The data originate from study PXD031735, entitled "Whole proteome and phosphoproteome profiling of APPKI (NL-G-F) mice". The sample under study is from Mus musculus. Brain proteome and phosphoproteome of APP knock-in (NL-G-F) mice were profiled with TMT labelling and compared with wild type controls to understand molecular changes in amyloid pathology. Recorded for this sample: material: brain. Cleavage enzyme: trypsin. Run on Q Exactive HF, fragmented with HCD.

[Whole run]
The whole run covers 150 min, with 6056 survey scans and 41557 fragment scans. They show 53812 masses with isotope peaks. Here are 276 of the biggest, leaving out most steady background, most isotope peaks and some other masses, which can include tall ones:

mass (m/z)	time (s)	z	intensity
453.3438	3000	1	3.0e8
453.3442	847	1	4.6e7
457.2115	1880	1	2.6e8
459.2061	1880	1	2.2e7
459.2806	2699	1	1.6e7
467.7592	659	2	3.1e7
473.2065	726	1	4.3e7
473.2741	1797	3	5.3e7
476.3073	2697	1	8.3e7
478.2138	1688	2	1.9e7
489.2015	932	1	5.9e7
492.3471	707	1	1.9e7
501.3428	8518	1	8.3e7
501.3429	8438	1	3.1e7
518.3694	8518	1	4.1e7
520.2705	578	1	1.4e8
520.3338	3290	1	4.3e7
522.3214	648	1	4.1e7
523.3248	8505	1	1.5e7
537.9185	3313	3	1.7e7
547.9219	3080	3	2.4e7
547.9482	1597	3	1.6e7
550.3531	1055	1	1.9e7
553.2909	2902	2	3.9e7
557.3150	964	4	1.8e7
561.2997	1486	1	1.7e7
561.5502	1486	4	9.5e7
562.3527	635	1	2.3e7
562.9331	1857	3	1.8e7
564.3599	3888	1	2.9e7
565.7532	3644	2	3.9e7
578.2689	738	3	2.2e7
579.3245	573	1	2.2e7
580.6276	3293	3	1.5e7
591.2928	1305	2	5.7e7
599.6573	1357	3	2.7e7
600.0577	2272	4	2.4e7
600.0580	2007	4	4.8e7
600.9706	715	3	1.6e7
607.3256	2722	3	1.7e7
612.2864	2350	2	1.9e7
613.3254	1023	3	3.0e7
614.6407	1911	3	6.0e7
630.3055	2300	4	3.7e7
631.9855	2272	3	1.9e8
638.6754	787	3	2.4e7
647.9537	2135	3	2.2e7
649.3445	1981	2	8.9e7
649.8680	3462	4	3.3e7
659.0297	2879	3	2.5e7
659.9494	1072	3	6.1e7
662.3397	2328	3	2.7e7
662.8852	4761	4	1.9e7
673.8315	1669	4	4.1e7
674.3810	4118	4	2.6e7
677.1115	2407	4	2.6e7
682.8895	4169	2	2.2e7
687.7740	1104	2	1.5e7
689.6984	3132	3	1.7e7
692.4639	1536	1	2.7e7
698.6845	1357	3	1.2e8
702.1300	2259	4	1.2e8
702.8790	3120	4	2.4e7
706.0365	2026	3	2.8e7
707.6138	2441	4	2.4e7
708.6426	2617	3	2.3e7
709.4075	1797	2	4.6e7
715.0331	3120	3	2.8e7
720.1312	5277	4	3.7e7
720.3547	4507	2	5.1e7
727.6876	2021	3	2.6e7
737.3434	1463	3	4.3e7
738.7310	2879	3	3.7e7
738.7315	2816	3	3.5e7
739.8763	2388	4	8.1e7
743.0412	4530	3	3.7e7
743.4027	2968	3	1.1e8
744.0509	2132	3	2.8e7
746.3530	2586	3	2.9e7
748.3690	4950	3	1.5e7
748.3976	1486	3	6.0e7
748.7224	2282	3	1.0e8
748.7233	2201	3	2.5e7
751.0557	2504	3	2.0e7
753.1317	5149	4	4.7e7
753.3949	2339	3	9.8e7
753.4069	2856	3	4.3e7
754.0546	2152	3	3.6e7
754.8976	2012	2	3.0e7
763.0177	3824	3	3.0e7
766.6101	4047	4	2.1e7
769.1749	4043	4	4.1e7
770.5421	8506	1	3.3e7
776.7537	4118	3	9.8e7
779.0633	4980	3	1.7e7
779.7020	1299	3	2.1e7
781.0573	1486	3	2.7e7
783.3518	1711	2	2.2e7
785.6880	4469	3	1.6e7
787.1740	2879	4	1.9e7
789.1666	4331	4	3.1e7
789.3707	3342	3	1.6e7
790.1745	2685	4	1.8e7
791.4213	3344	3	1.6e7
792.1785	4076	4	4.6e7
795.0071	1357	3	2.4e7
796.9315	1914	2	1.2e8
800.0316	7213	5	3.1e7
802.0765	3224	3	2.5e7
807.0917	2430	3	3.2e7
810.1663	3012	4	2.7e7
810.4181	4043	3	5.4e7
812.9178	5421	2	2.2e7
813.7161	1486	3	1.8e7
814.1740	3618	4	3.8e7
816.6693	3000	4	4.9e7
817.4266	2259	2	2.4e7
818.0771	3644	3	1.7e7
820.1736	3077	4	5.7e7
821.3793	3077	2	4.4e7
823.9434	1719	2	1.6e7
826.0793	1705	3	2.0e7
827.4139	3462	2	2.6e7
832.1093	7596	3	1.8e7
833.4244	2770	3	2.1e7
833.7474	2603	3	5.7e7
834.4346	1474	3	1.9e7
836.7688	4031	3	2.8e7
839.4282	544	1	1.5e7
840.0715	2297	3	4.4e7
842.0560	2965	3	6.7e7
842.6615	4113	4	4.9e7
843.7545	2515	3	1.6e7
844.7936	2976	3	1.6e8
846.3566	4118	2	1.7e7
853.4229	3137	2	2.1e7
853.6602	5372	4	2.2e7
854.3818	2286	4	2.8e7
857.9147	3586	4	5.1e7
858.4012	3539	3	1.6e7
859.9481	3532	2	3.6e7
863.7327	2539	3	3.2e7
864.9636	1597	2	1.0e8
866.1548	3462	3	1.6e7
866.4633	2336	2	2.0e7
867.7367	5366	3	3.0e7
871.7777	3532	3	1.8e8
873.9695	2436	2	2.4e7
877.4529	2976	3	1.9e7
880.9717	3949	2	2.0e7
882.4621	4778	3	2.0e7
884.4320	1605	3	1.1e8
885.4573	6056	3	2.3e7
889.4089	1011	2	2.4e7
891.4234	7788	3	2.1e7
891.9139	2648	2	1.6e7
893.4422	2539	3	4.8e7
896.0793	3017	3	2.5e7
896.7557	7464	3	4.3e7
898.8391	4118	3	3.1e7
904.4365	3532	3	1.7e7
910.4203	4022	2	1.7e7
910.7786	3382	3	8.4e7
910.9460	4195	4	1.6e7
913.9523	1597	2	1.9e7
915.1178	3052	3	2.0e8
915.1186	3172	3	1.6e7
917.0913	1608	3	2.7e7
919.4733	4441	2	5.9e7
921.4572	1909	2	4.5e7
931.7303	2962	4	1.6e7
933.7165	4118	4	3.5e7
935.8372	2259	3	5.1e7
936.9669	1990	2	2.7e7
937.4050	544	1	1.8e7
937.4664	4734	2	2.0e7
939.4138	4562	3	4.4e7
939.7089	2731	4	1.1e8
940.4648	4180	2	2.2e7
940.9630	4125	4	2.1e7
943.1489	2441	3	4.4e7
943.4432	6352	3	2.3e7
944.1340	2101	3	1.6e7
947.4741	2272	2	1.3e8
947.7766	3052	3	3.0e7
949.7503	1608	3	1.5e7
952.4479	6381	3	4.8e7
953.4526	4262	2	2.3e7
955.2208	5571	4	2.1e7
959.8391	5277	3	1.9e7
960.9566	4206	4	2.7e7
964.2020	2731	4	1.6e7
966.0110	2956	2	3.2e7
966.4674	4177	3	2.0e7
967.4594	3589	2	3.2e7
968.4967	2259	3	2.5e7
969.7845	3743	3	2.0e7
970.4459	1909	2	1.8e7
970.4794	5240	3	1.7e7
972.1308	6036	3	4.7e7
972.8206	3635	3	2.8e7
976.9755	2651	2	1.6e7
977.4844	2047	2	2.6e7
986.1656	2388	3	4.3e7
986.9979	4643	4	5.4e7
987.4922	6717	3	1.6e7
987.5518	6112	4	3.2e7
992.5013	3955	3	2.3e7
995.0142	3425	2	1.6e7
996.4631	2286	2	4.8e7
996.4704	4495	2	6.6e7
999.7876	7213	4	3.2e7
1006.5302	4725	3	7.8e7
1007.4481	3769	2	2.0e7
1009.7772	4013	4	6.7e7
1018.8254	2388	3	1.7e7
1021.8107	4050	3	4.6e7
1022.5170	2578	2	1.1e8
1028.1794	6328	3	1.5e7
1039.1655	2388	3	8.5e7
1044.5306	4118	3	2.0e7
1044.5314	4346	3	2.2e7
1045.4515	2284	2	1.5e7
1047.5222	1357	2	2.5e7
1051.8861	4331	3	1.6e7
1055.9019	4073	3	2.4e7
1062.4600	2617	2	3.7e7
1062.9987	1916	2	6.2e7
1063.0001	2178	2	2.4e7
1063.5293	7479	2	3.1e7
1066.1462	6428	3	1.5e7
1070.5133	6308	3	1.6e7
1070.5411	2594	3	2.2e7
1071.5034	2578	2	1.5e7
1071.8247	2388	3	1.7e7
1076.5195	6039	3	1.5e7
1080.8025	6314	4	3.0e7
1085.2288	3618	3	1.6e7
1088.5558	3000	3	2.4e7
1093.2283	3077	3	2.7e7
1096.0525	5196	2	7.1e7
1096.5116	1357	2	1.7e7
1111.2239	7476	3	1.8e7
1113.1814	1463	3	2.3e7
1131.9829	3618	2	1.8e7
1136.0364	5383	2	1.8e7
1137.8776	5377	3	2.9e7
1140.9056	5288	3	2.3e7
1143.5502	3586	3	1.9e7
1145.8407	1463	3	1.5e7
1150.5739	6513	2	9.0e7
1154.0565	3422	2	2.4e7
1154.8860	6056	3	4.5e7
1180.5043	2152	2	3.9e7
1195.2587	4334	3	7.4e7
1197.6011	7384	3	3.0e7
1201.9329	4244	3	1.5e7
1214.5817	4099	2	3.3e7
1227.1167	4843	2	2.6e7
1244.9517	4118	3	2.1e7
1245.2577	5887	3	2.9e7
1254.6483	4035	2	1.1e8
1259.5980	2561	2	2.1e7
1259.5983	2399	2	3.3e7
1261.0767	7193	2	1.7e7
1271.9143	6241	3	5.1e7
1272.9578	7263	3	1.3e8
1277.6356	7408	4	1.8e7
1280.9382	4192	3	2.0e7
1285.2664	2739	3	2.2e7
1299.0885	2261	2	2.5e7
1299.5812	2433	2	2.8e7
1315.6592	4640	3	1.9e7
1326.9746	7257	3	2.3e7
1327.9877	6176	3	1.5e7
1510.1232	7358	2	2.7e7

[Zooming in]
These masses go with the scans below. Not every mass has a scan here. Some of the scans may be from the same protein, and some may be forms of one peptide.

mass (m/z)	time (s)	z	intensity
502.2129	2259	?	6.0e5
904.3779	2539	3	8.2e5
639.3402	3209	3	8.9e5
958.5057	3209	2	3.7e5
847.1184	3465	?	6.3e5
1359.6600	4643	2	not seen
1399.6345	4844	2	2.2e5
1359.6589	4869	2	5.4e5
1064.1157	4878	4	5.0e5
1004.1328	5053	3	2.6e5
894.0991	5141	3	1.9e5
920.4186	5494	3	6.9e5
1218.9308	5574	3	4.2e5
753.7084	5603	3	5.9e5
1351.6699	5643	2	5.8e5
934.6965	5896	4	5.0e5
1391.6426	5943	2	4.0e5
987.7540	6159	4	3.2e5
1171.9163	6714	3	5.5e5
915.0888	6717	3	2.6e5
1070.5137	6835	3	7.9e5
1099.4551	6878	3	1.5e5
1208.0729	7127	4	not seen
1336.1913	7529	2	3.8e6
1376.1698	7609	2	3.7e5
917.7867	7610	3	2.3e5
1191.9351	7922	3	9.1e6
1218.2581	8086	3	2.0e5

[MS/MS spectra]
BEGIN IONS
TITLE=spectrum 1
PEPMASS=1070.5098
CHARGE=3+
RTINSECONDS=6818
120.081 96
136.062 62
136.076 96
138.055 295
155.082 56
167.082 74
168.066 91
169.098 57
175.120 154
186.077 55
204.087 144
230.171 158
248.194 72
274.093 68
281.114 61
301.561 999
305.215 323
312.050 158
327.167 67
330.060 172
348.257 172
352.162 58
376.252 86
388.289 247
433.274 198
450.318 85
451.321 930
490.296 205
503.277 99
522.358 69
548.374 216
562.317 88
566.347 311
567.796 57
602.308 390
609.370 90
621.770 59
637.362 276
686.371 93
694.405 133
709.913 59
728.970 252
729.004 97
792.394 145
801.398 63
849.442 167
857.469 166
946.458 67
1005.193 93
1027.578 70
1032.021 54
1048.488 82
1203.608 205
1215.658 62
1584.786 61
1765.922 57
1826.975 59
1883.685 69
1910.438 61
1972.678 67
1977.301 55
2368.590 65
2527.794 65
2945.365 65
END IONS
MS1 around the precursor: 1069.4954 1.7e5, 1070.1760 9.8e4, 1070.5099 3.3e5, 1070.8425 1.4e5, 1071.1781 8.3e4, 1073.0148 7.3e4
Candidates:
  [TMTpro]-QGFPDRES[Phospho]PVSDLT[Phospho]STGLYQDK[TMTpro] selected as M+1	80%
  [TMTpro]-QGFPDRES[Phospho]PVS[Phospho]DLTSTGLYQDK[TMTpro] selected as M+1	10%
  [TMTpro]-QGFPDRES[Phospho]PVSDLTS[Phospho]TGLYQDK[TMTpro] selected as M+1	5%
The doubt is over which residue is modified.
Source protein: Microtubule-associated protein 1B (Map1b, P14873)
Fragment annotation (top candidate): 451.321: y1 | 566.347: y2 | 694.405: y3 | 857.469: y4 | 1027.578: y6 | 1215.658: y8 | 433.274: b1 | 490.296: b2 | 637.362: b3 | 849.442: b5 | 503.277: b6^2 | 567.796: b7^2 | 1203.608: b8-98 | 602.308: b8-98^2 | 801.398: b12-98^2 | 609.370: a3 | 120.081: F immonium | 136.076: Y immonium | 305.215: tag ion

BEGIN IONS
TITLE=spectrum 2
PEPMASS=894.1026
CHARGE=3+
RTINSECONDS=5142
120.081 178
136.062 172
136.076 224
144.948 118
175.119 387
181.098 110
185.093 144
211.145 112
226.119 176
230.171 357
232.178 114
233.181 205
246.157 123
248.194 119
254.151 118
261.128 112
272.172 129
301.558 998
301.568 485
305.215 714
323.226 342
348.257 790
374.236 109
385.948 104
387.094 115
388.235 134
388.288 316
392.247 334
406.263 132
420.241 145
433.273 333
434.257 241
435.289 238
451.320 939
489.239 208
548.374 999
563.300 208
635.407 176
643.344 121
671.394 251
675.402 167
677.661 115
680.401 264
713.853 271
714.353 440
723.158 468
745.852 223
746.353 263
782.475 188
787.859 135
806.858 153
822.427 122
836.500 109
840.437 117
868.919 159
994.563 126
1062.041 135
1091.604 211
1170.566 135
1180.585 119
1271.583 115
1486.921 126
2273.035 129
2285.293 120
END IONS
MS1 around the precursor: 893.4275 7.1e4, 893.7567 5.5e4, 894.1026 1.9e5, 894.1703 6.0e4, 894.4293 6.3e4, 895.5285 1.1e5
Candidates:
  [+304.2071]-EEC[+58.0055]PRPM[+15.9949]SIS[+79.9663]PPDFSPK[+304.2071] selected as M+1	75%
  [+304.2071]-EEC[+58.0055]PRPM[+15.9949]S[+79.9663]ISPPDFSPK[+304.2071] selected as M+1	15%
The doubt is over which residue is modified.
Source protein: Microtubule-associated protein 1B (Map1b, P14873)
Fragment annotation (top candidate): 451.320: y1 | 548.374: y2 | 635.407: y3 | 782.475: y4 | 994.563: y6 | 1091.604: y7 | 434.257: b1 | 563.300: b2 | 489.239: b5^2 | 745.852: b10-98^2 | 406.263: a1 | 120.081: F immonium | 305.215: tag ion | 746.353: b10-98^2 M+1

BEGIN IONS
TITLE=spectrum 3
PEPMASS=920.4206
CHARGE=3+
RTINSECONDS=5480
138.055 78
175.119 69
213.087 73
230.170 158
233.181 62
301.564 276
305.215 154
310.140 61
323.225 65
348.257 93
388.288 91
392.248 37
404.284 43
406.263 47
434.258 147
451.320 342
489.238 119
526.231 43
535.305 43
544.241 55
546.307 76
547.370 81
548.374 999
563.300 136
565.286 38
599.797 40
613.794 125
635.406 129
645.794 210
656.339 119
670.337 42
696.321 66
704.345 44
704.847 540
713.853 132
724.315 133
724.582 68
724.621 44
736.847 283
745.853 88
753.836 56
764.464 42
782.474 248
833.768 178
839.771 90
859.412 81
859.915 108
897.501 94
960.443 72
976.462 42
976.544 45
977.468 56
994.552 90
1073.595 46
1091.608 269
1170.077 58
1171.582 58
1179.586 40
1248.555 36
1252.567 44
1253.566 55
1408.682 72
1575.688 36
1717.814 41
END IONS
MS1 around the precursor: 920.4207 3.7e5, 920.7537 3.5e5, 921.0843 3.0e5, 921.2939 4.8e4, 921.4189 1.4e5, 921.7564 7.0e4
Candidates:
  [+304.2071]-EEC[+58.0055]PRPM[+15.9949]S[+79.9663]IS[+79.9663]PPDFSPK[+304.2071]	90%
Source protein: Microtubule-associated protein 1B (Map1b, P14873)
Fragment annotation: 451.320: y1 | 548.374: y2 | 635.406: y3 | 782.474: y4 | 897.501: y5 | 994.552: y6 | 1091.608: y7 | 546.307: y7^2 | 434.258: b1 | 563.300: b2 | 724.315: b3 | 977.468: b5 | 489.238: b5^2 | 764.464: y4-18 | 976.544: y6-18 | 1073.595: y7-18 | 960.443: b5-17 | 645.794: b8-98^2 | 406.263: a1 | 535.305: a2 | 696.321: a3 | 213.087: int PD | 310.140: int PPD | 544.241: int PPDFS | 305.215: tag ion

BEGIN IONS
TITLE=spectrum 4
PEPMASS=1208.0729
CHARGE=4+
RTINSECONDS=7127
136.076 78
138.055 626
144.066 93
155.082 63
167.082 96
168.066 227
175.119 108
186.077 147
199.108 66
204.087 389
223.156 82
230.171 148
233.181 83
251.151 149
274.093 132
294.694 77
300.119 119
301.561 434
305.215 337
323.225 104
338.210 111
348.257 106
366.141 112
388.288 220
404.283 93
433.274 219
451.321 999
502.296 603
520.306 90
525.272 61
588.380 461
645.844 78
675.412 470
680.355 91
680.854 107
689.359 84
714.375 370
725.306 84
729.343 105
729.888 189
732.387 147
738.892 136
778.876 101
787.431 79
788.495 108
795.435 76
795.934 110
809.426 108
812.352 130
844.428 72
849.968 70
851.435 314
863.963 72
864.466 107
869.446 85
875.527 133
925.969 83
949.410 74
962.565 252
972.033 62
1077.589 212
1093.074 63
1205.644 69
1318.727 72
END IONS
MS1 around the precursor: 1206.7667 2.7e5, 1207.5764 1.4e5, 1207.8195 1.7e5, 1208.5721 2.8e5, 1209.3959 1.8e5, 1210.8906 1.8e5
Candidates:
  [TMTpro]-QS[Phospho]PDHPTLGASVLHITENGPTEVDYS[Phospho]PSDIQDSSLSHK[TMTpro] selected as M+2	60%
  [TMTpro]-QS[Phospho]PDHPTLGASVLHIT[Phospho]ENGPTEVDYSPSDIQDSSLSHK[TMTpro] selected as M+2	15%
  [TMTpro]-QS[Phospho]PDHPTLGASVLHITENGPT[Phospho]EVDYSPSDIQDSSLSHK[TMTpro] selected as M+2	10%
  [TMTpro]-QS[Phospho]PDHPTLGASVLHITENGPTEVDY[Phospho]SPSDIQDSSLSHK[TMTpro] selected as M+2	10%
The doubt is over which residue is modified.
Source protein: Microtubule-associated protein 1B (Map1b, P14873)
Fragment annotation (top candidate): 451.321: y1 | 588.380: y2 | 294.694: y2^2 | 675.412: y3 | 338.210: y3^2 | 788.495: y4 | 875.527: y5 | 962.565: y6 | 1077.589: y7 | 1205.644: y8 | 1318.727: y9 | 809.426: y12^2 | 433.274: b1 | 812.352: b4 | 949.410: b5 | 844.428: b13^2 | 680.355: b16^3 | 502.296: b2-98 | 714.375: b4-98 | 851.435: b5-98 | 525.272: b7-98^2 | 645.844: b10-98^2 | 689.359: b11-98^2 | 729.343: b11-18^2 | 738.892: b12-98^2 | 778.876: b12-18^2 | 795.435: b13-98^2 | 863.963: b14-98^2 | 155.082: int GP | 199.108: int PT | 223.156: int LH-28 | 251.151: int LH | 300.119: int PSD | 136.076: Y immonium | 305.215: tag ion | 795.934: b13-98^2 M+1 | 864.466: b14-98^2 M+1

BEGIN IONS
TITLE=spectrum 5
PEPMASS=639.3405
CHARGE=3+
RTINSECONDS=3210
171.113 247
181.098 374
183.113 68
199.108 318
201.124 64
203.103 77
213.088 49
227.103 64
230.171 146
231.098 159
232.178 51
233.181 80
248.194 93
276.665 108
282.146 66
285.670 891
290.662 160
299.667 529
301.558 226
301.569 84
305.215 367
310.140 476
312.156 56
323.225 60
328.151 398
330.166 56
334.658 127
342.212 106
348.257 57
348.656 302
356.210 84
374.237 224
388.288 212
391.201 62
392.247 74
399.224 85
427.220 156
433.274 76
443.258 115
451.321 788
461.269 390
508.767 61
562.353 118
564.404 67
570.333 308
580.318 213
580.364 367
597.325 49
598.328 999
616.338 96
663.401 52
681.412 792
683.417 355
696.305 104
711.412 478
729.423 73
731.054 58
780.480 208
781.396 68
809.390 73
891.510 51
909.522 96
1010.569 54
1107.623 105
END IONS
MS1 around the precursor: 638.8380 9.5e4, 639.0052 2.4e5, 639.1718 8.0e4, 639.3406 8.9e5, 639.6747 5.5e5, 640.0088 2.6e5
Candidates:
  [TMTpro]-SS[Phospho]HLPTEVTEK[TMTpro]	85%
  [TMTpro]-S[Phospho]SHLPTEVTEK[TMTpro]	10%
The doubt is over which residue is modified.
Source protein: Microtubule-associated protein 1B (Map1b, P14873)
Fragment annotation (top candidate): 451.321: y1 | 580.364: y2 | 681.412: y3 | 780.480: y4 | 909.522: y5 | 1010.569: y6 | 1107.623: y7 | 392.247: b1 | 696.305: b3 | 348.656: b3^2 | 809.390: b4 | 562.353: y2-18 | 663.401: y3-18 | 891.510: y5-18 | 461.269: b2-98 | 598.328: b3-98 | 299.667: b3-98^2 | 711.412: b4-98 | 356.210: b4-98^2 | 781.396: a4 | 171.113: int PT-28 | 181.098: int PT-18 | 183.113: int VT-18 | 199.108: int PT | 201.124: int VT | 203.103: int TE-28 | 213.088: int TE-18 | 231.098: int TE | 310.140: int PTE-18 | 312.156: int TEV-18 | 328.151: int PTE | 330.166: int TEV | 427.220: int PTEV | 305.215: tag ion

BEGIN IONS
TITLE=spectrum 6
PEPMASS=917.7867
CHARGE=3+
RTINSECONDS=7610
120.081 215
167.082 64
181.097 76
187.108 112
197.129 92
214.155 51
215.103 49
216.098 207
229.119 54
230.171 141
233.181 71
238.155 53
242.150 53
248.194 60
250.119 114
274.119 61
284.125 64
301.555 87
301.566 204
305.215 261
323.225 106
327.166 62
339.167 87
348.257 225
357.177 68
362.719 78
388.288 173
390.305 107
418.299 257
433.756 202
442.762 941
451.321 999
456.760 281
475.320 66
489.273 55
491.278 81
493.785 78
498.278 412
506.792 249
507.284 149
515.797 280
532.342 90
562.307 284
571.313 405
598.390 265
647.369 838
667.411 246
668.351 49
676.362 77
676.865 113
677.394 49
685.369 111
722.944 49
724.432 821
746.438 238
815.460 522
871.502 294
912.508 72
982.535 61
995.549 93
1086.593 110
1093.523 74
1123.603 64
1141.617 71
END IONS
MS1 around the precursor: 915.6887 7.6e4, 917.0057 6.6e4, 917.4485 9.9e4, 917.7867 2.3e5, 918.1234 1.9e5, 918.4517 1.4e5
Candidates:
  [TMTpro]-LGGDVS[Phospho]PTQIDVSQFGS[Phospho]FK[TMTpro] selected as M+1	98%
Source protein: Microtubule-associated protein 1B (Map1b, P14873)
Fragment annotation: 451.321: y1 | 598.390: y2 | 418.299: b1 | 475.320: b2 | 532.342: b3 | 647.369: b4 | 746.438: b5 | 667.411: y3-98 | 724.432: y4-98 | 362.719: y4-98^2 | 871.502: y5-98 | 1086.593: y7-98 | 815.460: b6-98 | 912.508: b7-98 | 1093.523: b8-18 | 1141.617: b9-98 | 390.305: a1 | 187.108: int VS | 214.155: int QI-28 | 215.103: int DV | 216.098: int SQ | 229.119: int ID | 242.150: int QI | 327.166: int PTQ | 357.177: int QID | 120.081: F immonium | 305.215: tag ion

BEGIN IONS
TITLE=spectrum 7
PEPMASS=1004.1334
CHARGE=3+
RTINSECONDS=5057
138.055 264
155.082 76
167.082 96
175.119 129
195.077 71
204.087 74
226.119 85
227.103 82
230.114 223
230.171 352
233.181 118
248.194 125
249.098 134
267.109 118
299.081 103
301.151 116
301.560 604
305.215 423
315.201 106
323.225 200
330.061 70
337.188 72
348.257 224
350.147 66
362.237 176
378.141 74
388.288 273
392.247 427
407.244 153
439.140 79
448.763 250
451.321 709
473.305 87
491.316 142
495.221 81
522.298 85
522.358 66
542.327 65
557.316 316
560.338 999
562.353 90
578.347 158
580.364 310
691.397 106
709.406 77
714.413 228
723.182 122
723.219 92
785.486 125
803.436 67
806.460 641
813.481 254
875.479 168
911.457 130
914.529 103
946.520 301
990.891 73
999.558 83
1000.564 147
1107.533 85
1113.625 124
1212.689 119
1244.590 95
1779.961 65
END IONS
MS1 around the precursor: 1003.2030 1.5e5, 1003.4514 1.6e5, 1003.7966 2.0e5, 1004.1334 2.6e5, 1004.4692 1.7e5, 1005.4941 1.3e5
Candidates:
  [+304.2071]-SVS[+79.9663]PGVTQAVVEEHC[+58.0055]AS[+79.9663]PEEK[+304.2071] selected as M+1	90%
Source protein: Microtubule-associated protein 1B (Map1b, P14873)
Fragment annotation: 451.321: y1 | 580.364: y2 | 709.406: y3 | 806.460: y4 | 392.247: b1 | 491.316: b2 | 911.457: b6 | 562.353: y2-18 | 691.397: y3-18 | 875.479: y5-98 | 946.520: y6-98 | 1107.533: y7-98 | 1244.590: y8-98 | 473.305: b2-18 | 560.338: b3-98 | 714.413: b5-98 | 813.481: b6-98 | 914.529: b7-98 | 1113.625: b9-98 | 1212.689: b10-98 | 155.082: int PG | 227.103: int PE | 230.114: int TQ | 249.098: int EH-18 | 267.109: int EH | 299.081: int HC[+58.0055] | 301.151: int TQA | 495.221: int VEEH | 305.215: tag ion

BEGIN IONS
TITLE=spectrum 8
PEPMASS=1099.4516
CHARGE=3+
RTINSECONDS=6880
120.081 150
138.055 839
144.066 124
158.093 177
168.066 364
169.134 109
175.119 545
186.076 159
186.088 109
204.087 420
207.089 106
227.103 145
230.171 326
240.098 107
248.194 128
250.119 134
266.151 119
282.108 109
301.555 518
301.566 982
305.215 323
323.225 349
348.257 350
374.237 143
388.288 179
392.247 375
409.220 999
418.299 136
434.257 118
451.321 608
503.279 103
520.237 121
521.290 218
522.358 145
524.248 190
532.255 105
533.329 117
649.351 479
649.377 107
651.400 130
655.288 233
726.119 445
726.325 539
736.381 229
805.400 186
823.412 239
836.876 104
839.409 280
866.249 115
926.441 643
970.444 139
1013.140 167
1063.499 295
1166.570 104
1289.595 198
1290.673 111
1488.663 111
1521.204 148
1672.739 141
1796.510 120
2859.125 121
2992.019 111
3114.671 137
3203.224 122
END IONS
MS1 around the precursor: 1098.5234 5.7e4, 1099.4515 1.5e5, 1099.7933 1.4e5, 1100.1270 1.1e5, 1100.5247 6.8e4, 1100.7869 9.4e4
Candidates:
  [TMTpro]-SEQSSM[Oxidation]S[Phospho]IEFGQES[Phospho]PEHSLAMDFSR	99%
Source protein: Microtubule-associated protein 1B (Map1b, P14873)
Fragment annotation: 175.119: y1 | 409.220: y3 | 524.248: y4 | 655.288: y5 | 726.325: y6 | 839.409: y7 | 926.441: y8 | 1063.499: y9 | 532.255: y9^2 | 1289.595: y11 | 392.247: b1 | 521.290: b2 | 649.351: b3 | 736.381: b4 | 823.412: b5 | 970.444: b6 | 158.093: y1-17 | 1672.739: y15-98 | 836.876: y15-98^2 | 503.279: b2-18 | 805.400: b5-18 | 186.088: int GQ | 227.103: int PE | 120.081: F immonium | 305.215: tag ion

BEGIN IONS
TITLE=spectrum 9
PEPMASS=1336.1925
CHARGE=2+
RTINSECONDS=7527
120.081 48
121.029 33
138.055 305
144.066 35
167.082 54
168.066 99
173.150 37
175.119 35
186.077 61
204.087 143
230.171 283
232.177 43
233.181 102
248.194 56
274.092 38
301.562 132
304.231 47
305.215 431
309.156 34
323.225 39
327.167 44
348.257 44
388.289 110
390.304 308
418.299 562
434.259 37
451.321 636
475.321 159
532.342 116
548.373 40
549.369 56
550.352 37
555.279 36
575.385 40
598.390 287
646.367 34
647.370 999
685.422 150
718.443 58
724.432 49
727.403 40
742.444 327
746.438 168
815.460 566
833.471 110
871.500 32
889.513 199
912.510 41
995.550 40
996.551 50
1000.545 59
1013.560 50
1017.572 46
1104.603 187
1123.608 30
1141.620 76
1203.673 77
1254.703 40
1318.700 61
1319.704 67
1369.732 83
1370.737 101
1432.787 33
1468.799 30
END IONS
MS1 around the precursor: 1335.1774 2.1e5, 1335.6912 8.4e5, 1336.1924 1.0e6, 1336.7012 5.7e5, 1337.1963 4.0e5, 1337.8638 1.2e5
Candidates:
  [TMTpro]-LGGDVSPT[Phospho]QIDVSQFGSFK[TMTpro] selected as M+1	65%
  [TMTpro]-LGGDVS[Phospho]PTQIDVSQFGSFK[TMTpro] selected as M+1	30%
The doubt is over which residue is modified.
Source protein: Microtubule-associated protein 1B (Map1b, P14873)
Fragment annotation (top candidate): 451.321: y1 | 598.390: y2 | 685.422: y3 | 742.444: y4 | 889.513: y5 | 1017.572: y6 | 1104.603: y7 | 1203.673: y8 | 1318.700: y9 | 418.299: b1 | 475.321: b2 | 532.342: b3 | 647.370: b4 | 746.438: b5 | 833.471: b6 | 724.432: y4-18 | 871.500: y5-18 | 1000.545: y6-17 | 815.460: b6-18 | 912.510: b7-18 | 1013.560: b8-98 | 1141.620: b9-98 | 1254.703: b10-98 | 1369.732: b11-98 | 1468.799: b12-98 | 390.304: a1 | 718.443: a5 | 120.081: F immonium | 305.215: tag ion | 1319.704: y9 M+1 | 1370.737: b11-98 M+1

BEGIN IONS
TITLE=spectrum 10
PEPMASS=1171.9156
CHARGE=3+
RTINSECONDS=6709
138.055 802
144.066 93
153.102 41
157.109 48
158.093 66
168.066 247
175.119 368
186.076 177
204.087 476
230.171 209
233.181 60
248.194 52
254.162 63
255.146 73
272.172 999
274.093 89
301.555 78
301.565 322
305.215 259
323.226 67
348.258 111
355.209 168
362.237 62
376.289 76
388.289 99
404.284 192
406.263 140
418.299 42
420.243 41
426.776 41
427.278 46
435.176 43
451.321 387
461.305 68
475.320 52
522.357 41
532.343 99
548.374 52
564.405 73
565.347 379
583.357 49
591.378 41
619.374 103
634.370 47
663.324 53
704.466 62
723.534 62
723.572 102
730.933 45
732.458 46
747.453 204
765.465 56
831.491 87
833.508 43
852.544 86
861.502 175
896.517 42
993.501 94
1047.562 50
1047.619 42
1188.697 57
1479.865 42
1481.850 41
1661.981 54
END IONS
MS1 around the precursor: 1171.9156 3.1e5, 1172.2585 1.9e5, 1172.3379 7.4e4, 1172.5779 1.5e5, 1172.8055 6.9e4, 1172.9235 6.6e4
Candidates:
  [TMTpro]-VQSLEGEK[TMTpro]LS[Phospho]PK[TMTpro]S[Phospho]DIS[Phospho]PLT[Phospho]PR	95%
Source protein: Microtubule-associated protein 1B (Map1b, P14873)
Fragment annotation: 175.119: y1 | 272.172: y2 | 663.324: y5 | 404.284: b1 | 532.343: b2 | 619.374: b3 | 732.458: b4 | 861.502: b5 | 1047.562: b7 | 1479.865: b8 | 157.109: y1-18 | 158.093: y1-17 | 254.162: y2-18 | 255.146: y2-17 | 355.209: y3-98 | 435.176: y3-18 | 565.347: y5-98 | 1661.981: b10-98 | 831.491: b10-98^2 | 376.289: a1 | 591.378: a3 | 704.466: a4 | 833.508: a5 | 305.215: tag ion

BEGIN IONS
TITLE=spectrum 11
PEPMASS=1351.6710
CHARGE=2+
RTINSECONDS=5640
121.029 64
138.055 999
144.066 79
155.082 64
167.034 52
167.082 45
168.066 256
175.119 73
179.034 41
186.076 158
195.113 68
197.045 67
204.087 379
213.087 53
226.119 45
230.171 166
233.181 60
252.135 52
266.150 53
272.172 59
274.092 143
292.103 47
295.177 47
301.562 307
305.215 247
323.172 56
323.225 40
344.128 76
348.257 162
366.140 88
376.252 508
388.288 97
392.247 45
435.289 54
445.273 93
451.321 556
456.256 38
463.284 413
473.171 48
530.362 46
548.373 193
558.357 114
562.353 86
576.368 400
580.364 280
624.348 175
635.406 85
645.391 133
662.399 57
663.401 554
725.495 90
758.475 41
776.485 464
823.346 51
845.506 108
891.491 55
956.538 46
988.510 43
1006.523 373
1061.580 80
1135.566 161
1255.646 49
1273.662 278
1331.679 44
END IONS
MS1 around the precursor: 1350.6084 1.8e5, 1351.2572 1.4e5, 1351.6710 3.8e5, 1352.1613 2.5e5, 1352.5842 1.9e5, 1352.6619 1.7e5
Candidates:
  [TMTpro]-ASLSPMDEPVPDSES[Phospho]PVEK[TMTpro]	85%
Source protein: Microtubule-associated protein 1B (Map1b, P14873)
Fragment annotation: 451.321: y1 | 580.364: y2 | 776.485: y4 | 376.252: b1 | 463.284: b2 | 576.368: b3 | 663.401: b4 | 891.491: b6 | 1006.523: b7 | 1135.566: b8 | 1331.679: b10 | 562.353: y2-18 | 662.399: y3-17 | 758.475: y4-18 | 845.506: y5-98 | 1061.580: y7-98 | 1273.662: y9-98 | 445.273: b2-18 | 558.357: b3-18 | 645.391: b4-18 | 988.510: b7-18 | 348.257: a1 | 435.289: a2 | 548.373: a3 | 635.406: a4 | 213.087: int PD | 344.128: int PMD | 473.171: int PMDE | 305.215: tag ion

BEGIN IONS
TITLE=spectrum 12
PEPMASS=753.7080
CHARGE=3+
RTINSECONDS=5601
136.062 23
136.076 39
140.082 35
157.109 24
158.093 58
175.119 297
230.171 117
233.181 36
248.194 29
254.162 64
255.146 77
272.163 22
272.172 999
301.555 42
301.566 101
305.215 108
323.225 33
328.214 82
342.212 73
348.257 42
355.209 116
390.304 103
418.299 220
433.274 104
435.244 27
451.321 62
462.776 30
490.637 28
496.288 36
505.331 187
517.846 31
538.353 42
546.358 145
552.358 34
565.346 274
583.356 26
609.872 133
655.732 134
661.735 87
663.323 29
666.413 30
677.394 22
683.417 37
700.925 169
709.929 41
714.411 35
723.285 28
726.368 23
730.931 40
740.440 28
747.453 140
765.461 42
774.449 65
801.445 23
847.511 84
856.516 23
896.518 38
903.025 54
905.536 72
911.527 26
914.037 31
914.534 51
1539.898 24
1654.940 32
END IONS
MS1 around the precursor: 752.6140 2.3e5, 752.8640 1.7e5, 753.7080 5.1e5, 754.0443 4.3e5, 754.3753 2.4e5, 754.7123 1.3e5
Relative to scan 10, this peptide measures about 1254.62 Da lighter. The peaks in common include scan 10's y1, y2 and y5.
Candidates:
  [TMTpro]-LSPK[TMTpro]S[Phospho]DIS[Phospho]PLT[Phospho]PR	98%
Source protein: Microtubule-associated protein 1B (Map1b, P14873)
Fragment annotation: 175.119: y1 | 272.172: y2 | 663.323: y5 | 418.299: b1 | 505.331: b2 | 517.846: b4^2 | 157.109: y1-18 | 158.093: y1-17 | 254.162: y2-18 | 255.146: y2-17 | 355.209: y3-98 | 565.346: y5-98 | 552.358: b5-98^2 | 609.872: b6-98^2 | 666.413: b7-98^2 | 390.304: a1 | 305.215: tag ion

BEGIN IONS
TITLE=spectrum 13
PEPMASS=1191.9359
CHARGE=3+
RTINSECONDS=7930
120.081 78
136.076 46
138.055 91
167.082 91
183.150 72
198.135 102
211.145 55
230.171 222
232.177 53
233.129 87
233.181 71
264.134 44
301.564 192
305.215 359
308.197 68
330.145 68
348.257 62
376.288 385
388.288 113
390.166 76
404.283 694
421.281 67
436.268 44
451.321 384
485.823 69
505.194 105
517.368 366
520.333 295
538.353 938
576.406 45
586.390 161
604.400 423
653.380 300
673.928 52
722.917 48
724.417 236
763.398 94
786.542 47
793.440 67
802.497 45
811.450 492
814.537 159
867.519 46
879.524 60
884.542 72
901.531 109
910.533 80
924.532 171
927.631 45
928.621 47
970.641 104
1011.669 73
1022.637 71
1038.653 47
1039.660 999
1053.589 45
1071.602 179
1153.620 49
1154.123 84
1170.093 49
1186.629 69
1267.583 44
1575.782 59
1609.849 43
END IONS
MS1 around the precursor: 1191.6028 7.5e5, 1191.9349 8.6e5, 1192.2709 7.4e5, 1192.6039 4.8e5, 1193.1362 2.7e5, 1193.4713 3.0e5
Candidates:
  [TMTpro]-VLSPLRS[Phospho]PPLLGSES[Phospho]PYEDFLSADSK[TMTpro] selected as M+1	85%
  [TMTpro]-VLSPLRS[Phospho]PPLLGSESPY[Phospho]EDFLSADSK[TMTpro] selected as M+1	15%
The doubt is over which residue is modified.
Source protein: Microtubule-associated protein 1B (Map1b, P14873)
Fragment annotation (top candidate): 451.321: y1 | 538.353: y2 | 653.380: y3 | 724.417: y4 | 811.450: y5 | 924.532: y6 | 1071.602: y7 | 1186.629: y8 | 1575.782: y11 | 404.283: b1 | 517.368: b2 | 604.400: b3 | 814.537: b5 | 970.641: b6 | 485.823: b6^2 | 722.917: b10^2 | 793.440: y5-18 | 1053.589: y7-18 | 586.390: b3-18 | 1039.660: b7-98 | 673.928: b10-98^2 | 802.497: b13-98^2 | 376.288: a1 | 576.406: a3 | 786.542: a5 | 183.150: int PL-28 | 211.145: int PL | 308.197: int PPL | 390.166: int PYE | 421.281: int PPLL | 505.194: int PYED | 120.081: F immonium | 136.076: Y immonium | 305.215: tag ion

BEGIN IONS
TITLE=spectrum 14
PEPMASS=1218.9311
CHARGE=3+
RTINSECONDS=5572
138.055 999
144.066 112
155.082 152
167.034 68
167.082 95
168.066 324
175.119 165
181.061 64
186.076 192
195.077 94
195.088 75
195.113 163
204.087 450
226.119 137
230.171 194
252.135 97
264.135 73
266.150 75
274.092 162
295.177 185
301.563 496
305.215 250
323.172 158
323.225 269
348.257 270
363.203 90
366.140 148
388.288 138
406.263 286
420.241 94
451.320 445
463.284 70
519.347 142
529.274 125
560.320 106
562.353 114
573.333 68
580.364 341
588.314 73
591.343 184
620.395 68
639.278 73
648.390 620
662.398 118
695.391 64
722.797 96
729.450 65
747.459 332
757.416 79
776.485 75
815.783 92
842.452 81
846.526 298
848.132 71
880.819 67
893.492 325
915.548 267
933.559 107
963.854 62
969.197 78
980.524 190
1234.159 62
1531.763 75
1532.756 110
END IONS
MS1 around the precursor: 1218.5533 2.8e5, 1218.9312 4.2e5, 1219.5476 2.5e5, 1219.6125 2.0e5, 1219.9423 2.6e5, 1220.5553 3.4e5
Candidates:
  [TMTpro]-TLEVVSPSQSVTGSAGHT[Phospho]PYYQSPTDEK[TMTpro] selected as M+1	20%
  [TMTpro]-TLEVVSPSQ[Deamidated]SVTGSAGHT[Phospho]PYYQSPTDEK[TMTpro]	15%
  [TMTpro]-TLEVVSPS[Phospho]QSVTGSAGHTPYYQSPTDEK[TMTpro] selected as M+1	15%
  [TMTpro]-TLEVVSPSQSVTGSAGHT[Phospho]PYYQ[Deamidated]SPTDEK[TMTpro]	10%
Source protein: Microtubule-associated protein 1B (Map1b, P14873), if the peptide is right
Fragment annotation (top candidate): 451.320: y1 | 580.364: y2 | 695.391: y3 | 893.492: y5 | 980.524: y6 | 1531.763: y10 | 406.263: b1 | 519.347: b2 | 648.390: b3 | 747.459: b4 | 846.526: b5 | 933.559: b6 | 562.353: y2-18 | 729.450: b4-18 | 915.548: b6-18 | 620.395: a3 | 639.278: int PYYQS | 305.215: tag ion | 1532.756: y10 M+1

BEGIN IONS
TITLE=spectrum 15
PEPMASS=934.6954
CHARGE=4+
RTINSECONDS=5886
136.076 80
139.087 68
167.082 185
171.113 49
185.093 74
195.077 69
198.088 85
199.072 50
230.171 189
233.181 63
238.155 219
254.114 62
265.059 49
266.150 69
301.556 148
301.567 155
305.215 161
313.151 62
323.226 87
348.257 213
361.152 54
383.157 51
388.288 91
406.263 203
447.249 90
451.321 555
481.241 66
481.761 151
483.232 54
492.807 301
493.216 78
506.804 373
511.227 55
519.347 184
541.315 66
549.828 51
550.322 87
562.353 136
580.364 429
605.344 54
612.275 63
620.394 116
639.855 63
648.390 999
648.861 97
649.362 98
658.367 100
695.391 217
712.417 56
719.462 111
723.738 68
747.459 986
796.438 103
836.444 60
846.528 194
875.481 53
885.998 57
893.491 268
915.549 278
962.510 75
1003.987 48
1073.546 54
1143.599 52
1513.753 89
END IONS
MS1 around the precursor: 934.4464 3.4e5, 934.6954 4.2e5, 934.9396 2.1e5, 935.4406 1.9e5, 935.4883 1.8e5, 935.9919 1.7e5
Candidates:
  [TMTpro]-TLEVVS[Phospho]PSQSVTGSAGHTPYYQS[Phospho]PTDEK[TMTpro] selected as M+2	85%
Source protein: Microtubule-associated protein 1B (Map1b, P14873)
Fragment annotation: 451.321: y1 | 580.364: y2 | 695.391: y3 | 796.438: y4 | 893.491: y5 | 447.249: y5^2 | 406.263: b1 | 519.347: b2 | 648.390: b3 | 747.459: b4 | 846.528: b5 | 562.353: y2-18 | 875.481: y5-18 | 962.510: y6-98 | 481.761: y6-98^2 | 1513.753: y10-98 | 915.549: b6-98 | 620.394: a3 | 719.462: a4 | 167.082: int PS-18 | 185.093: int PS | 265.059: int S[Phospho]P | 313.151: int PSQ | 136.076: Y immonium | 305.215: tag ion

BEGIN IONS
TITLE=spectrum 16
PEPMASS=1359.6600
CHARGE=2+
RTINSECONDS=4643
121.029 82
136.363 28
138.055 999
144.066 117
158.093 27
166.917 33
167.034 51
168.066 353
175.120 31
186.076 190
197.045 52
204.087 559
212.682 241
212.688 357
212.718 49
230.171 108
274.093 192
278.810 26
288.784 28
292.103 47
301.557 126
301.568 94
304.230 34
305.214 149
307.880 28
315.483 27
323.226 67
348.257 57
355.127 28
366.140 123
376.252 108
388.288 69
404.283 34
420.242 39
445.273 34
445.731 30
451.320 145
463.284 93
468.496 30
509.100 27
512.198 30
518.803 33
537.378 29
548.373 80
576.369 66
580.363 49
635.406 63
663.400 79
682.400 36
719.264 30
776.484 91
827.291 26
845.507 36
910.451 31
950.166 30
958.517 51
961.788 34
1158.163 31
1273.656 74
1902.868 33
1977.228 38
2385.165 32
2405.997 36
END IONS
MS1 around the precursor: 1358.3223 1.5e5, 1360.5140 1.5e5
Against scan 11, this peptide measures about 15.98 Da heavier. The peaks in common include scan 11's b1, b2, b3, b4, y1, y2 and y4.
Candidates:
  [TMTpro]-ASLSPM[Oxidation]DEPVPDSES[Phospho]PVEK[TMTpro]	90%
  [TMTpro]-ASLSPM[Oxidation]DEPVPDS[Phospho]ESPVEK[TMTpro]	5%
The doubt is over which residue is modified.
Source protein: Microtubule-associated protein 1B (Map1b, P14873)
Fragment annotation (top candidate): 451.320: y1 | 580.363: y2 | 776.484: y4 | 376.252: b1 | 463.284: b2 | 576.369: b3 | 663.400: b4 | 845.507: y5-98 | 1273.656: y9-98 | 445.273: b2-18 | 958.517: b7-64 | 348.257: a1 | 548.373: a3 | 635.406: a4 | 305.214: tag ion

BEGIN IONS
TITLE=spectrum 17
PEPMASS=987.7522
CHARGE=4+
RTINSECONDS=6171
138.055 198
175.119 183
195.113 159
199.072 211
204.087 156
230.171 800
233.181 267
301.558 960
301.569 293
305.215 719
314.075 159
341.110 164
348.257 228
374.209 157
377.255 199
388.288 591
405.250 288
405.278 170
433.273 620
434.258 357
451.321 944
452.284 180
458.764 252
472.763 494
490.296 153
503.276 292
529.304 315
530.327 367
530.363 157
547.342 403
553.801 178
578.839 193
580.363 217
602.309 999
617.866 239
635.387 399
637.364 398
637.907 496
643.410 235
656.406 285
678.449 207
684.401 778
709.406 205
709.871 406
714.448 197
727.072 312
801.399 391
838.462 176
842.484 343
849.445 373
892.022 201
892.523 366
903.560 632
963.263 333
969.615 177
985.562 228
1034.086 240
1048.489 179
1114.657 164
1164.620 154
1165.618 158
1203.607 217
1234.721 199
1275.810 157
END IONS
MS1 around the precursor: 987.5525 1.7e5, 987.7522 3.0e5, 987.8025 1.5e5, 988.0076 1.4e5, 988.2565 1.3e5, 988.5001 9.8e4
Candidates:
  [TMTpro]-QGFPDRES[Phospho]PVSDLTSTGLYQDK[TMTpro]QEEK[TMTpro] selected as M+1	90%
Source protein: Microtubule-associated protein 1B (Map1b, P14873)
Fragment annotation: 451.321: y1 | 580.363: y2 | 709.406: y3 | 635.387: y5^2 | 838.462: y8^2 | 433.273: b1 | 490.296: b2 | 637.364: b3 | 849.445: b5 | 503.276: b6^2 | 1203.607: b8-98 | 602.309: b8-98^2 | 801.399: b12-98^2 | 405.278: a1 | 305.215: tag ion

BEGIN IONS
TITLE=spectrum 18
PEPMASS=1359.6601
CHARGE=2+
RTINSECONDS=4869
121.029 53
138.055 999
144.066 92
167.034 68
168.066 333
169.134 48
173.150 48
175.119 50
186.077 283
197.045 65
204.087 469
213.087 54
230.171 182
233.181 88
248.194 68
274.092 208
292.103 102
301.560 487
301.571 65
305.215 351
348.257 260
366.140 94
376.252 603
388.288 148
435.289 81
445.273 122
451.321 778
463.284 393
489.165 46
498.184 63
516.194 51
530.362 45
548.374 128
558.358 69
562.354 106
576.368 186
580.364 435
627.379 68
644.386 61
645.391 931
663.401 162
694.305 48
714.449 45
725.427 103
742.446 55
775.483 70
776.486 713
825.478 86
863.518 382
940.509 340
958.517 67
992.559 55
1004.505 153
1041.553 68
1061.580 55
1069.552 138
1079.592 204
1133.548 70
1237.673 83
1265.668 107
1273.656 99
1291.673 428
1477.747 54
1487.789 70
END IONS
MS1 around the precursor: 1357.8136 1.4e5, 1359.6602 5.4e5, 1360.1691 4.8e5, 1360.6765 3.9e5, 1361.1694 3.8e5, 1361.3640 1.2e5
Same precursor as scan 16, but 4 min later. A modification may sit on another residue here, which would move the fragments between the two sites. Shared peaks include scan 16's b1, b2, b3, y1, y2 and y4.
Candidates:
  [TMTpro]-ASLS[Phospho]PM[Oxidation]DEPVPDSESPVEK[TMTpro]	99%
Source protein: Microtubule-associated protein 1B (Map1b, P14873)
Fragment annotation: 451.321: y1 | 580.364: y2 | 776.486: y4 | 863.518: y5 | 992.559: y6 | 1079.592: y7 | 1291.673: y9 | 1487.789: y11 | 376.252: b1 | 463.284: b2 | 576.368: b3 | 562.354: y2-18 | 1061.580: y7-18 | 1273.656: y9-18 | 445.273: b2-18 | 558.358: b3-18 | 645.391: b4-98 | 742.446: b5-98 | 1004.505: b7-98 | 1133.548: b8-98 | 348.257: a1 | 435.289: a2 | 548.374: a3 | 213.087: int PD | 489.165: int PM[Oxidation]DE | 516.194: int PDSES | 305.215: tag ion

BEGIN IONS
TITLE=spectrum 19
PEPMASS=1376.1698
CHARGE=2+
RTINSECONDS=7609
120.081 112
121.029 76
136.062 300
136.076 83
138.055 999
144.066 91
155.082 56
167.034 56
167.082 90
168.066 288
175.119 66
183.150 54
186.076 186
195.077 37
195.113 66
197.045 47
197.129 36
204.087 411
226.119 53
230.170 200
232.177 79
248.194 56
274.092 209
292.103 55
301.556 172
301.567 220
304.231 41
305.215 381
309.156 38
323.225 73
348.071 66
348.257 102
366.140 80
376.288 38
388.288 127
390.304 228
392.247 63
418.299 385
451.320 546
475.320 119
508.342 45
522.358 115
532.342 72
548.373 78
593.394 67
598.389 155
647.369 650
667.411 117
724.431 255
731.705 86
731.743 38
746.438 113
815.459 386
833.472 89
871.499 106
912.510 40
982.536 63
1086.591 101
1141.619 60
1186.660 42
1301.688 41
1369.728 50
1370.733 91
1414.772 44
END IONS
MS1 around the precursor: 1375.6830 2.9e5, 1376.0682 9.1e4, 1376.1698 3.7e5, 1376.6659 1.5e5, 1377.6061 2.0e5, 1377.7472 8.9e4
Candidates:
  [TMTpro]-LGGDVSPT[Phospho]QIDVSQFGS[Phospho]FK[TMTpro] selected as M+1	50%
  [TMTpro]-LGGDVS[Phospho]PTQIDVSQFGS[Phospho]FK[TMTpro] selected as M+1	50%
The doubt is over which residue is modified.
Source protein: Microtubule-associated protein 1B (Map1b, P14873)
Fragment annotation (top candidate): 451.320: y1 | 598.389: y2 | 418.299: b1 | 475.320: b2 | 532.342: b3 | 647.369: b4 | 746.438: b5 | 833.472: b6 | 667.411: y3-98 | 724.431: y4-98 | 871.499: y5-98 | 1086.591: y7-98 | 815.459: b6-18 | 912.510: b7-18 | 1141.619: b9-98 | 1369.728: b11-98 | 390.304: a1 | 120.081: F immonium | 305.215: tag ion | 1370.733: b11-98 M+1

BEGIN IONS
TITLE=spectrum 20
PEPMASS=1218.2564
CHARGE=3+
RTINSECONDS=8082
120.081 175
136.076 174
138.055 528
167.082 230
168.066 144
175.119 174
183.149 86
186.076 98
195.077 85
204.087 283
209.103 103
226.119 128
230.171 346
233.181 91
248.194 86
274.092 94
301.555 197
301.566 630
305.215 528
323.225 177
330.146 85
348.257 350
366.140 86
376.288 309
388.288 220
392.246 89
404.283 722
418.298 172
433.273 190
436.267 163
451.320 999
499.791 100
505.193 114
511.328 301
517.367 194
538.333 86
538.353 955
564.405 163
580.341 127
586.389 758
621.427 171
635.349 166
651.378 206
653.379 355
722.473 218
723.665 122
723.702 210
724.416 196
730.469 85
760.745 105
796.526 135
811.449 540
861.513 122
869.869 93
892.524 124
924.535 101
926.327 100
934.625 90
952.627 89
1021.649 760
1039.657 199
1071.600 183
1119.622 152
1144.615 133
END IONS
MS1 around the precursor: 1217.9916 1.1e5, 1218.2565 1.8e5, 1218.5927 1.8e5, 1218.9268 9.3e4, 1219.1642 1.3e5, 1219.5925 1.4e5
Candidates:
  [TMTpro]-VLS[Phospho]PLRSPPLLGSES[Phospho]PY[Phospho]EDFLSADSK[TMTpro]	55%
  [TMTpro]-VLS[Phospho]PLRSPPLLGS[Phospho]ES[Phospho]PYEDFLSADSK[TMTpro]	25%
  [TMTpro]-VLS[Phospho]PLRSPPLLGS[Phospho]ESPY[Phospho]EDFLSADSK[TMTpro]	10%
The doubt is over which residue is modified.
Source protein: Microtubule-associated protein 1B (Map1b, P14873)
Fragment annotation (top candidate): 451.320: y1 | 538.353: y2 | 653.379: y3 | 724.416: y4 | 811.449: y5 | 924.535: y6 | 1071.600: y7 | 404.283: b1 | 517.367: b2 | 586.389: b3-98 | 796.526: b5-98 | 952.627: b6-98 | 1039.657: b7-98 | 1119.622: b7-18 | 730.469: b11-98^2 | 376.288: a1 | 120.081: F immonium | 136.076: Y immonium | 305.215: tag ion

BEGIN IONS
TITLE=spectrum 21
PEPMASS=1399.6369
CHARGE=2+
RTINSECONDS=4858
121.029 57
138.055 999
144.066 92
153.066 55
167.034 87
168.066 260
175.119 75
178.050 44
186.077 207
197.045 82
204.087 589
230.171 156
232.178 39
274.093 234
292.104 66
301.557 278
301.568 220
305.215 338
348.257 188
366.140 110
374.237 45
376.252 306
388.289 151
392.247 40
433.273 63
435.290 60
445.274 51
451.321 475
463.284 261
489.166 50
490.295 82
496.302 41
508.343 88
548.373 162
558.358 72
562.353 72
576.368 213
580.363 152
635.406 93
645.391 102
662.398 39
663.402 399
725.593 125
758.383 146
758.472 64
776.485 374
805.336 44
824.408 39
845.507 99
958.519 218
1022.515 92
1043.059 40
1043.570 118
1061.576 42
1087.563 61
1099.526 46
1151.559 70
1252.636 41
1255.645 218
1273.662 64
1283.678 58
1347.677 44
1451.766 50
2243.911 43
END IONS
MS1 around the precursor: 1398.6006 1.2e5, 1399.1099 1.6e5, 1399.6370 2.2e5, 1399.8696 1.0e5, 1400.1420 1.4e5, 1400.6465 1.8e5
Relative to scan 18, the neutral mass is about 79.95 Da heavier. Shared peaks include that scan's b1, b2, b3, y1, y2 and y4.
Candidates:
  [TMTpro]-ASLSPM[Oxidation]DEPVPDS[Phospho]ES[Phospho]PVEK[TMTpro]	99%
Source protein: Microtubule-associated protein 1B (Map1b, P14873)
Fragment annotation: 451.321: y1 | 580.363: y2 | 776.485: y4 | 376.252: b1 | 463.284: b2 | 576.368: b3 | 663.402: b4 | 1022.515: b7 | 1151.559: b8 | 1347.677: b10 | 562.353: y2-18 | 758.472: y4-18 | 845.507: y5-98 | 445.274: b2-18 | 558.358: b3-18 | 645.391: b4-18 | 958.519: b7-64 | 1087.563: b8-64 | 1283.678: b10-64 | 348.257: a1 | 435.290: a2 | 548.373: a3 | 635.406: a4 | 489.166: int PM[Oxidation]DE | 305.215: tag ion

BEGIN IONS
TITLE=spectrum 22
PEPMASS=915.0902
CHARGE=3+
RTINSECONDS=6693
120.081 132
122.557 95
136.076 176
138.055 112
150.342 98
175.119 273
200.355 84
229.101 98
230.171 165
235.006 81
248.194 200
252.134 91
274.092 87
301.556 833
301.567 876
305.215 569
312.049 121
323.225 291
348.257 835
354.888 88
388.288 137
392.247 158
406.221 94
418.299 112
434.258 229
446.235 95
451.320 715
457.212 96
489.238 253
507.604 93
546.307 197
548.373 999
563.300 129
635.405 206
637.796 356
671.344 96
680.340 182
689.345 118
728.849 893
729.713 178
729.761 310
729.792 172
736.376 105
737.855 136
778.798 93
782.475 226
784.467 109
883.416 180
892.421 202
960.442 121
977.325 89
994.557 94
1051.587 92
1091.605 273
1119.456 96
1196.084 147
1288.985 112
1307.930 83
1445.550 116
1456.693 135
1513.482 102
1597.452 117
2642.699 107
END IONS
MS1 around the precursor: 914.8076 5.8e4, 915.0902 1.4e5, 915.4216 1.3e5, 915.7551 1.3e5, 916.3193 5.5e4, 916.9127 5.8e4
Relative to scan 3, the neutral mass is about 15.99 Da lighter. Recurring here: scan 3's b5^2, y1, y2, y3, y4, y6, y7 and y7^2.
Candidates:
  [+304.2071]-EEC[+58.0055]PRPMS[+79.9663]IS[+79.9663]PPDFSPK[+304.2071]	90%
Source protein: Microtubule-associated protein 1B (Map1b, P14873)
Fragment annotation: 451.320: y1 | 548.373: y2 | 635.405: y3 | 782.475: y4 | 994.557: y6 | 1091.605: y7 | 546.307: y7^2 | 434.258: b1 | 563.300: b2 | 489.238: b5^2 | 960.442: b5-17 | 637.796: b8-98^2 | 120.081: F immonium | 305.215: tag ion

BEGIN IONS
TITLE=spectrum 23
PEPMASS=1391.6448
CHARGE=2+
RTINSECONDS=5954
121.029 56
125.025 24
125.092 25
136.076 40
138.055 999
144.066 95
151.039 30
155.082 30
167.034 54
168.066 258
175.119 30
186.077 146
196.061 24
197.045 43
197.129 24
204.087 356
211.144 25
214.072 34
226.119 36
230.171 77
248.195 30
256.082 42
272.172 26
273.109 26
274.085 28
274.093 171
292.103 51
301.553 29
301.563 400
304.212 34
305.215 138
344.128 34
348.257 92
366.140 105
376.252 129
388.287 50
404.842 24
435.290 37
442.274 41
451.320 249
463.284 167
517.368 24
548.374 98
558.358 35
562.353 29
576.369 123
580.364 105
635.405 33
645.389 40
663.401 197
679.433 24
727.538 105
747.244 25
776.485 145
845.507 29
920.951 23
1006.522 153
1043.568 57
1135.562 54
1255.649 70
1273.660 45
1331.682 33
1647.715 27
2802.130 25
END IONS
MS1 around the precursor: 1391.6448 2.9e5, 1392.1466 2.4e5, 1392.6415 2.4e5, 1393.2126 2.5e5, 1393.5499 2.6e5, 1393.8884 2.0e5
Compared with scan 11, the neutral mass is about 79.95 Da heavier. Recurring here: that scan's b3, b4, b7, b8, b10, y1, y2 and y4.
Candidates:
  [TMTpro]-ASLSPMDEPVPDS[Phospho]ES[Phospho]PVEK[TMTpro]	99%
Source protein: Microtubule-associated protein 1B (Map1b, P14873)
Fragment annotation: 451.320: y1 | 580.364: y2 | 679.433: y3 | 776.485: y4 | 1647.715: y11 | 376.252: b1 | 463.284: b2 | 576.369: b3 | 663.401: b4 | 1006.522: b7 | 1135.562: b8 | 1331.682: b10 | 562.353: y2-18 | 845.507: y5-98 | 558.358: b3-18 | 645.389: b4-18 | 348.257: a1 | 435.290: a2 | 548.374: a3 | 635.405: a4 | 344.128: int PMD | 305.215: tag ion

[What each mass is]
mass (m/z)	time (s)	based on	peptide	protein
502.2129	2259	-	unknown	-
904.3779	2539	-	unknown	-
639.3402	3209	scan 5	[TMTpro]-SS[Phospho]HLPTEVTEK[TMTpro] (site uncertain)	Map1b
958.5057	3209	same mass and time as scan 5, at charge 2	[TMTpro]-SS[Phospho]HLPTEVTEK[TMTpro] (site uncertain)	Map1b
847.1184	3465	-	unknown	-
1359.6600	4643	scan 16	[TMTpro]-ASLSPM[Oxidation]DEPVPDSES[Phospho]PVEK[TMTpro] (site uncertain)	Map1b
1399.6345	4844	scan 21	[TMTpro]-ASLSPM[Oxidation]DEPVPDS[Phospho]ES[Phospho]PVEK[TMTpro]	Map1b
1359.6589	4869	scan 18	[TMTpro]-ASLS[Phospho]PM[Oxidation]DEPVPDSESPVEK[TMTpro]	Map1b
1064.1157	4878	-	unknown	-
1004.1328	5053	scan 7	[+304.2071]-SVS[+79.9663]PGVTQAVVEEHC[+58.0055]AS[+79.9663]PEEK[+304.2071] selected as M+1	Map1b
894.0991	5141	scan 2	[+304.2071]-EEC[+58.0055]PRPM[+15.9949]SIS[+79.9663]PPDFSPK[+304.2071] selected as M+1 (site uncertain)	Map1b
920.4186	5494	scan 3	[+304.2071]-EEC[+58.0055]PRPM[+15.9949]S[+79.9663]IS[+79.9663]PPDFSPK[+304.2071]	Map1b
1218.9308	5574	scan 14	[TMTpro]-TLEVVSPSQSVTGSAGHT[Phospho]PYYQSPTDEK[TMTpro] selected as M+1 (only a guess)	Map1b, if the peptide is right
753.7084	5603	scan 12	[TMTpro]-LSPK[TMTpro]S[Phospho]DIS[Phospho]PLT[Phospho]PR	Map1b
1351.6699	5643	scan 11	[TMTpro]-ASLSPMDEPVPDSES[Phospho]PVEK[TMTpro]	Map1b
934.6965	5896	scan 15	[TMTpro]-TLEVVS[Phospho]PSQSVTGSAGHTPYYQS[Phospho]PTDEK[TMTpro] selected as M+2	Map1b
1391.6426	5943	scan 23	[TMTpro]-ASLSPMDEPVPDS[Phospho]ES[Phospho]PVEK[TMTpro]	Map1b
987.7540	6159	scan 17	[TMTpro]-QGFPDRES[Phospho]PVSDLTSTGLYQDK[TMTpro]QEEK[TMTpro] selected as M+1	Map1b
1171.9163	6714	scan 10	[TMTpro]-VQSLEGEK[TMTpro]LS[Phospho]PK[TMTpro]S[Phospho]DIS[Phospho]PLT[Phospho]PR	Map1b
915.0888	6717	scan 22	[+304.2071]-EEC[+58.0055]PRPMS[+79.9663]IS[+79.9663]PPDFSPK[+304.2071]	Map1b
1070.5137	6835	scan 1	[TMTpro]-QGFPDRES[Phospho]PVSDLT[Phospho]STGLYQDK[TMTpro] selected as M+1 (site uncertain)	Map1b
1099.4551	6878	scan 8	[TMTpro]-SEQSSM[Oxidation]S[Phospho]IEFGQES[Phospho]PEHSLAMDFSR	Map1b
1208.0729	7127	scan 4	[TMTpro]-QS[Phospho]PDHPTLGASVLHITENGPTEVDYS[Phospho]PSDIQDSSLSHK[TMTpro] selected as M+2 (site uncertain)	Map1b
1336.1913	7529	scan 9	[TMTpro]-LGGDVSPT[Phospho]QIDVSQFGSFK[TMTpro] selected as M+1 (site uncertain)	Map1b
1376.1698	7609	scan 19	[TMTpro]-LGGDVSPT[Phospho]QIDVSQFGS[Phospho]FK[TMTpro] selected as M+1 (site uncertain)	Map1b
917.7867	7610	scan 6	[TMTpro]-LGGDVS[Phospho]PTQIDVSQFGS[Phospho]FK[TMTpro] selected as M+1	Map1b
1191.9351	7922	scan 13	[TMTpro]-VLSPLRS[Phospho]PPLLGSES[Phospho]PYEDFLSADSK[TMTpro] selected as M+1 (site uncertain)	Map1b
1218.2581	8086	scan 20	[TMTpro]-VLS[Phospho]PLRSPPLLGSES[Phospho]PY[Phospho]EDFLSADSK[TMTpro] (site uncertain)	Map1b

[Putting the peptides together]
- Scans 1, 2, 3, 4, 5, 6, 7, 8, 9, 10, 11, 12, 13, 15, 16, 17, 18, 19, 20, 21, 22 and 23: 13 peptides of Microtubule-associated protein 1B (Map1b, P14873). These scans cover residues 1291-1350, 1370-1414, 1431-1456, 1492-1510, 1607-1623, 1636-1698 and 1766-1786 of its 2464 residues. Scan 14 may belong here too.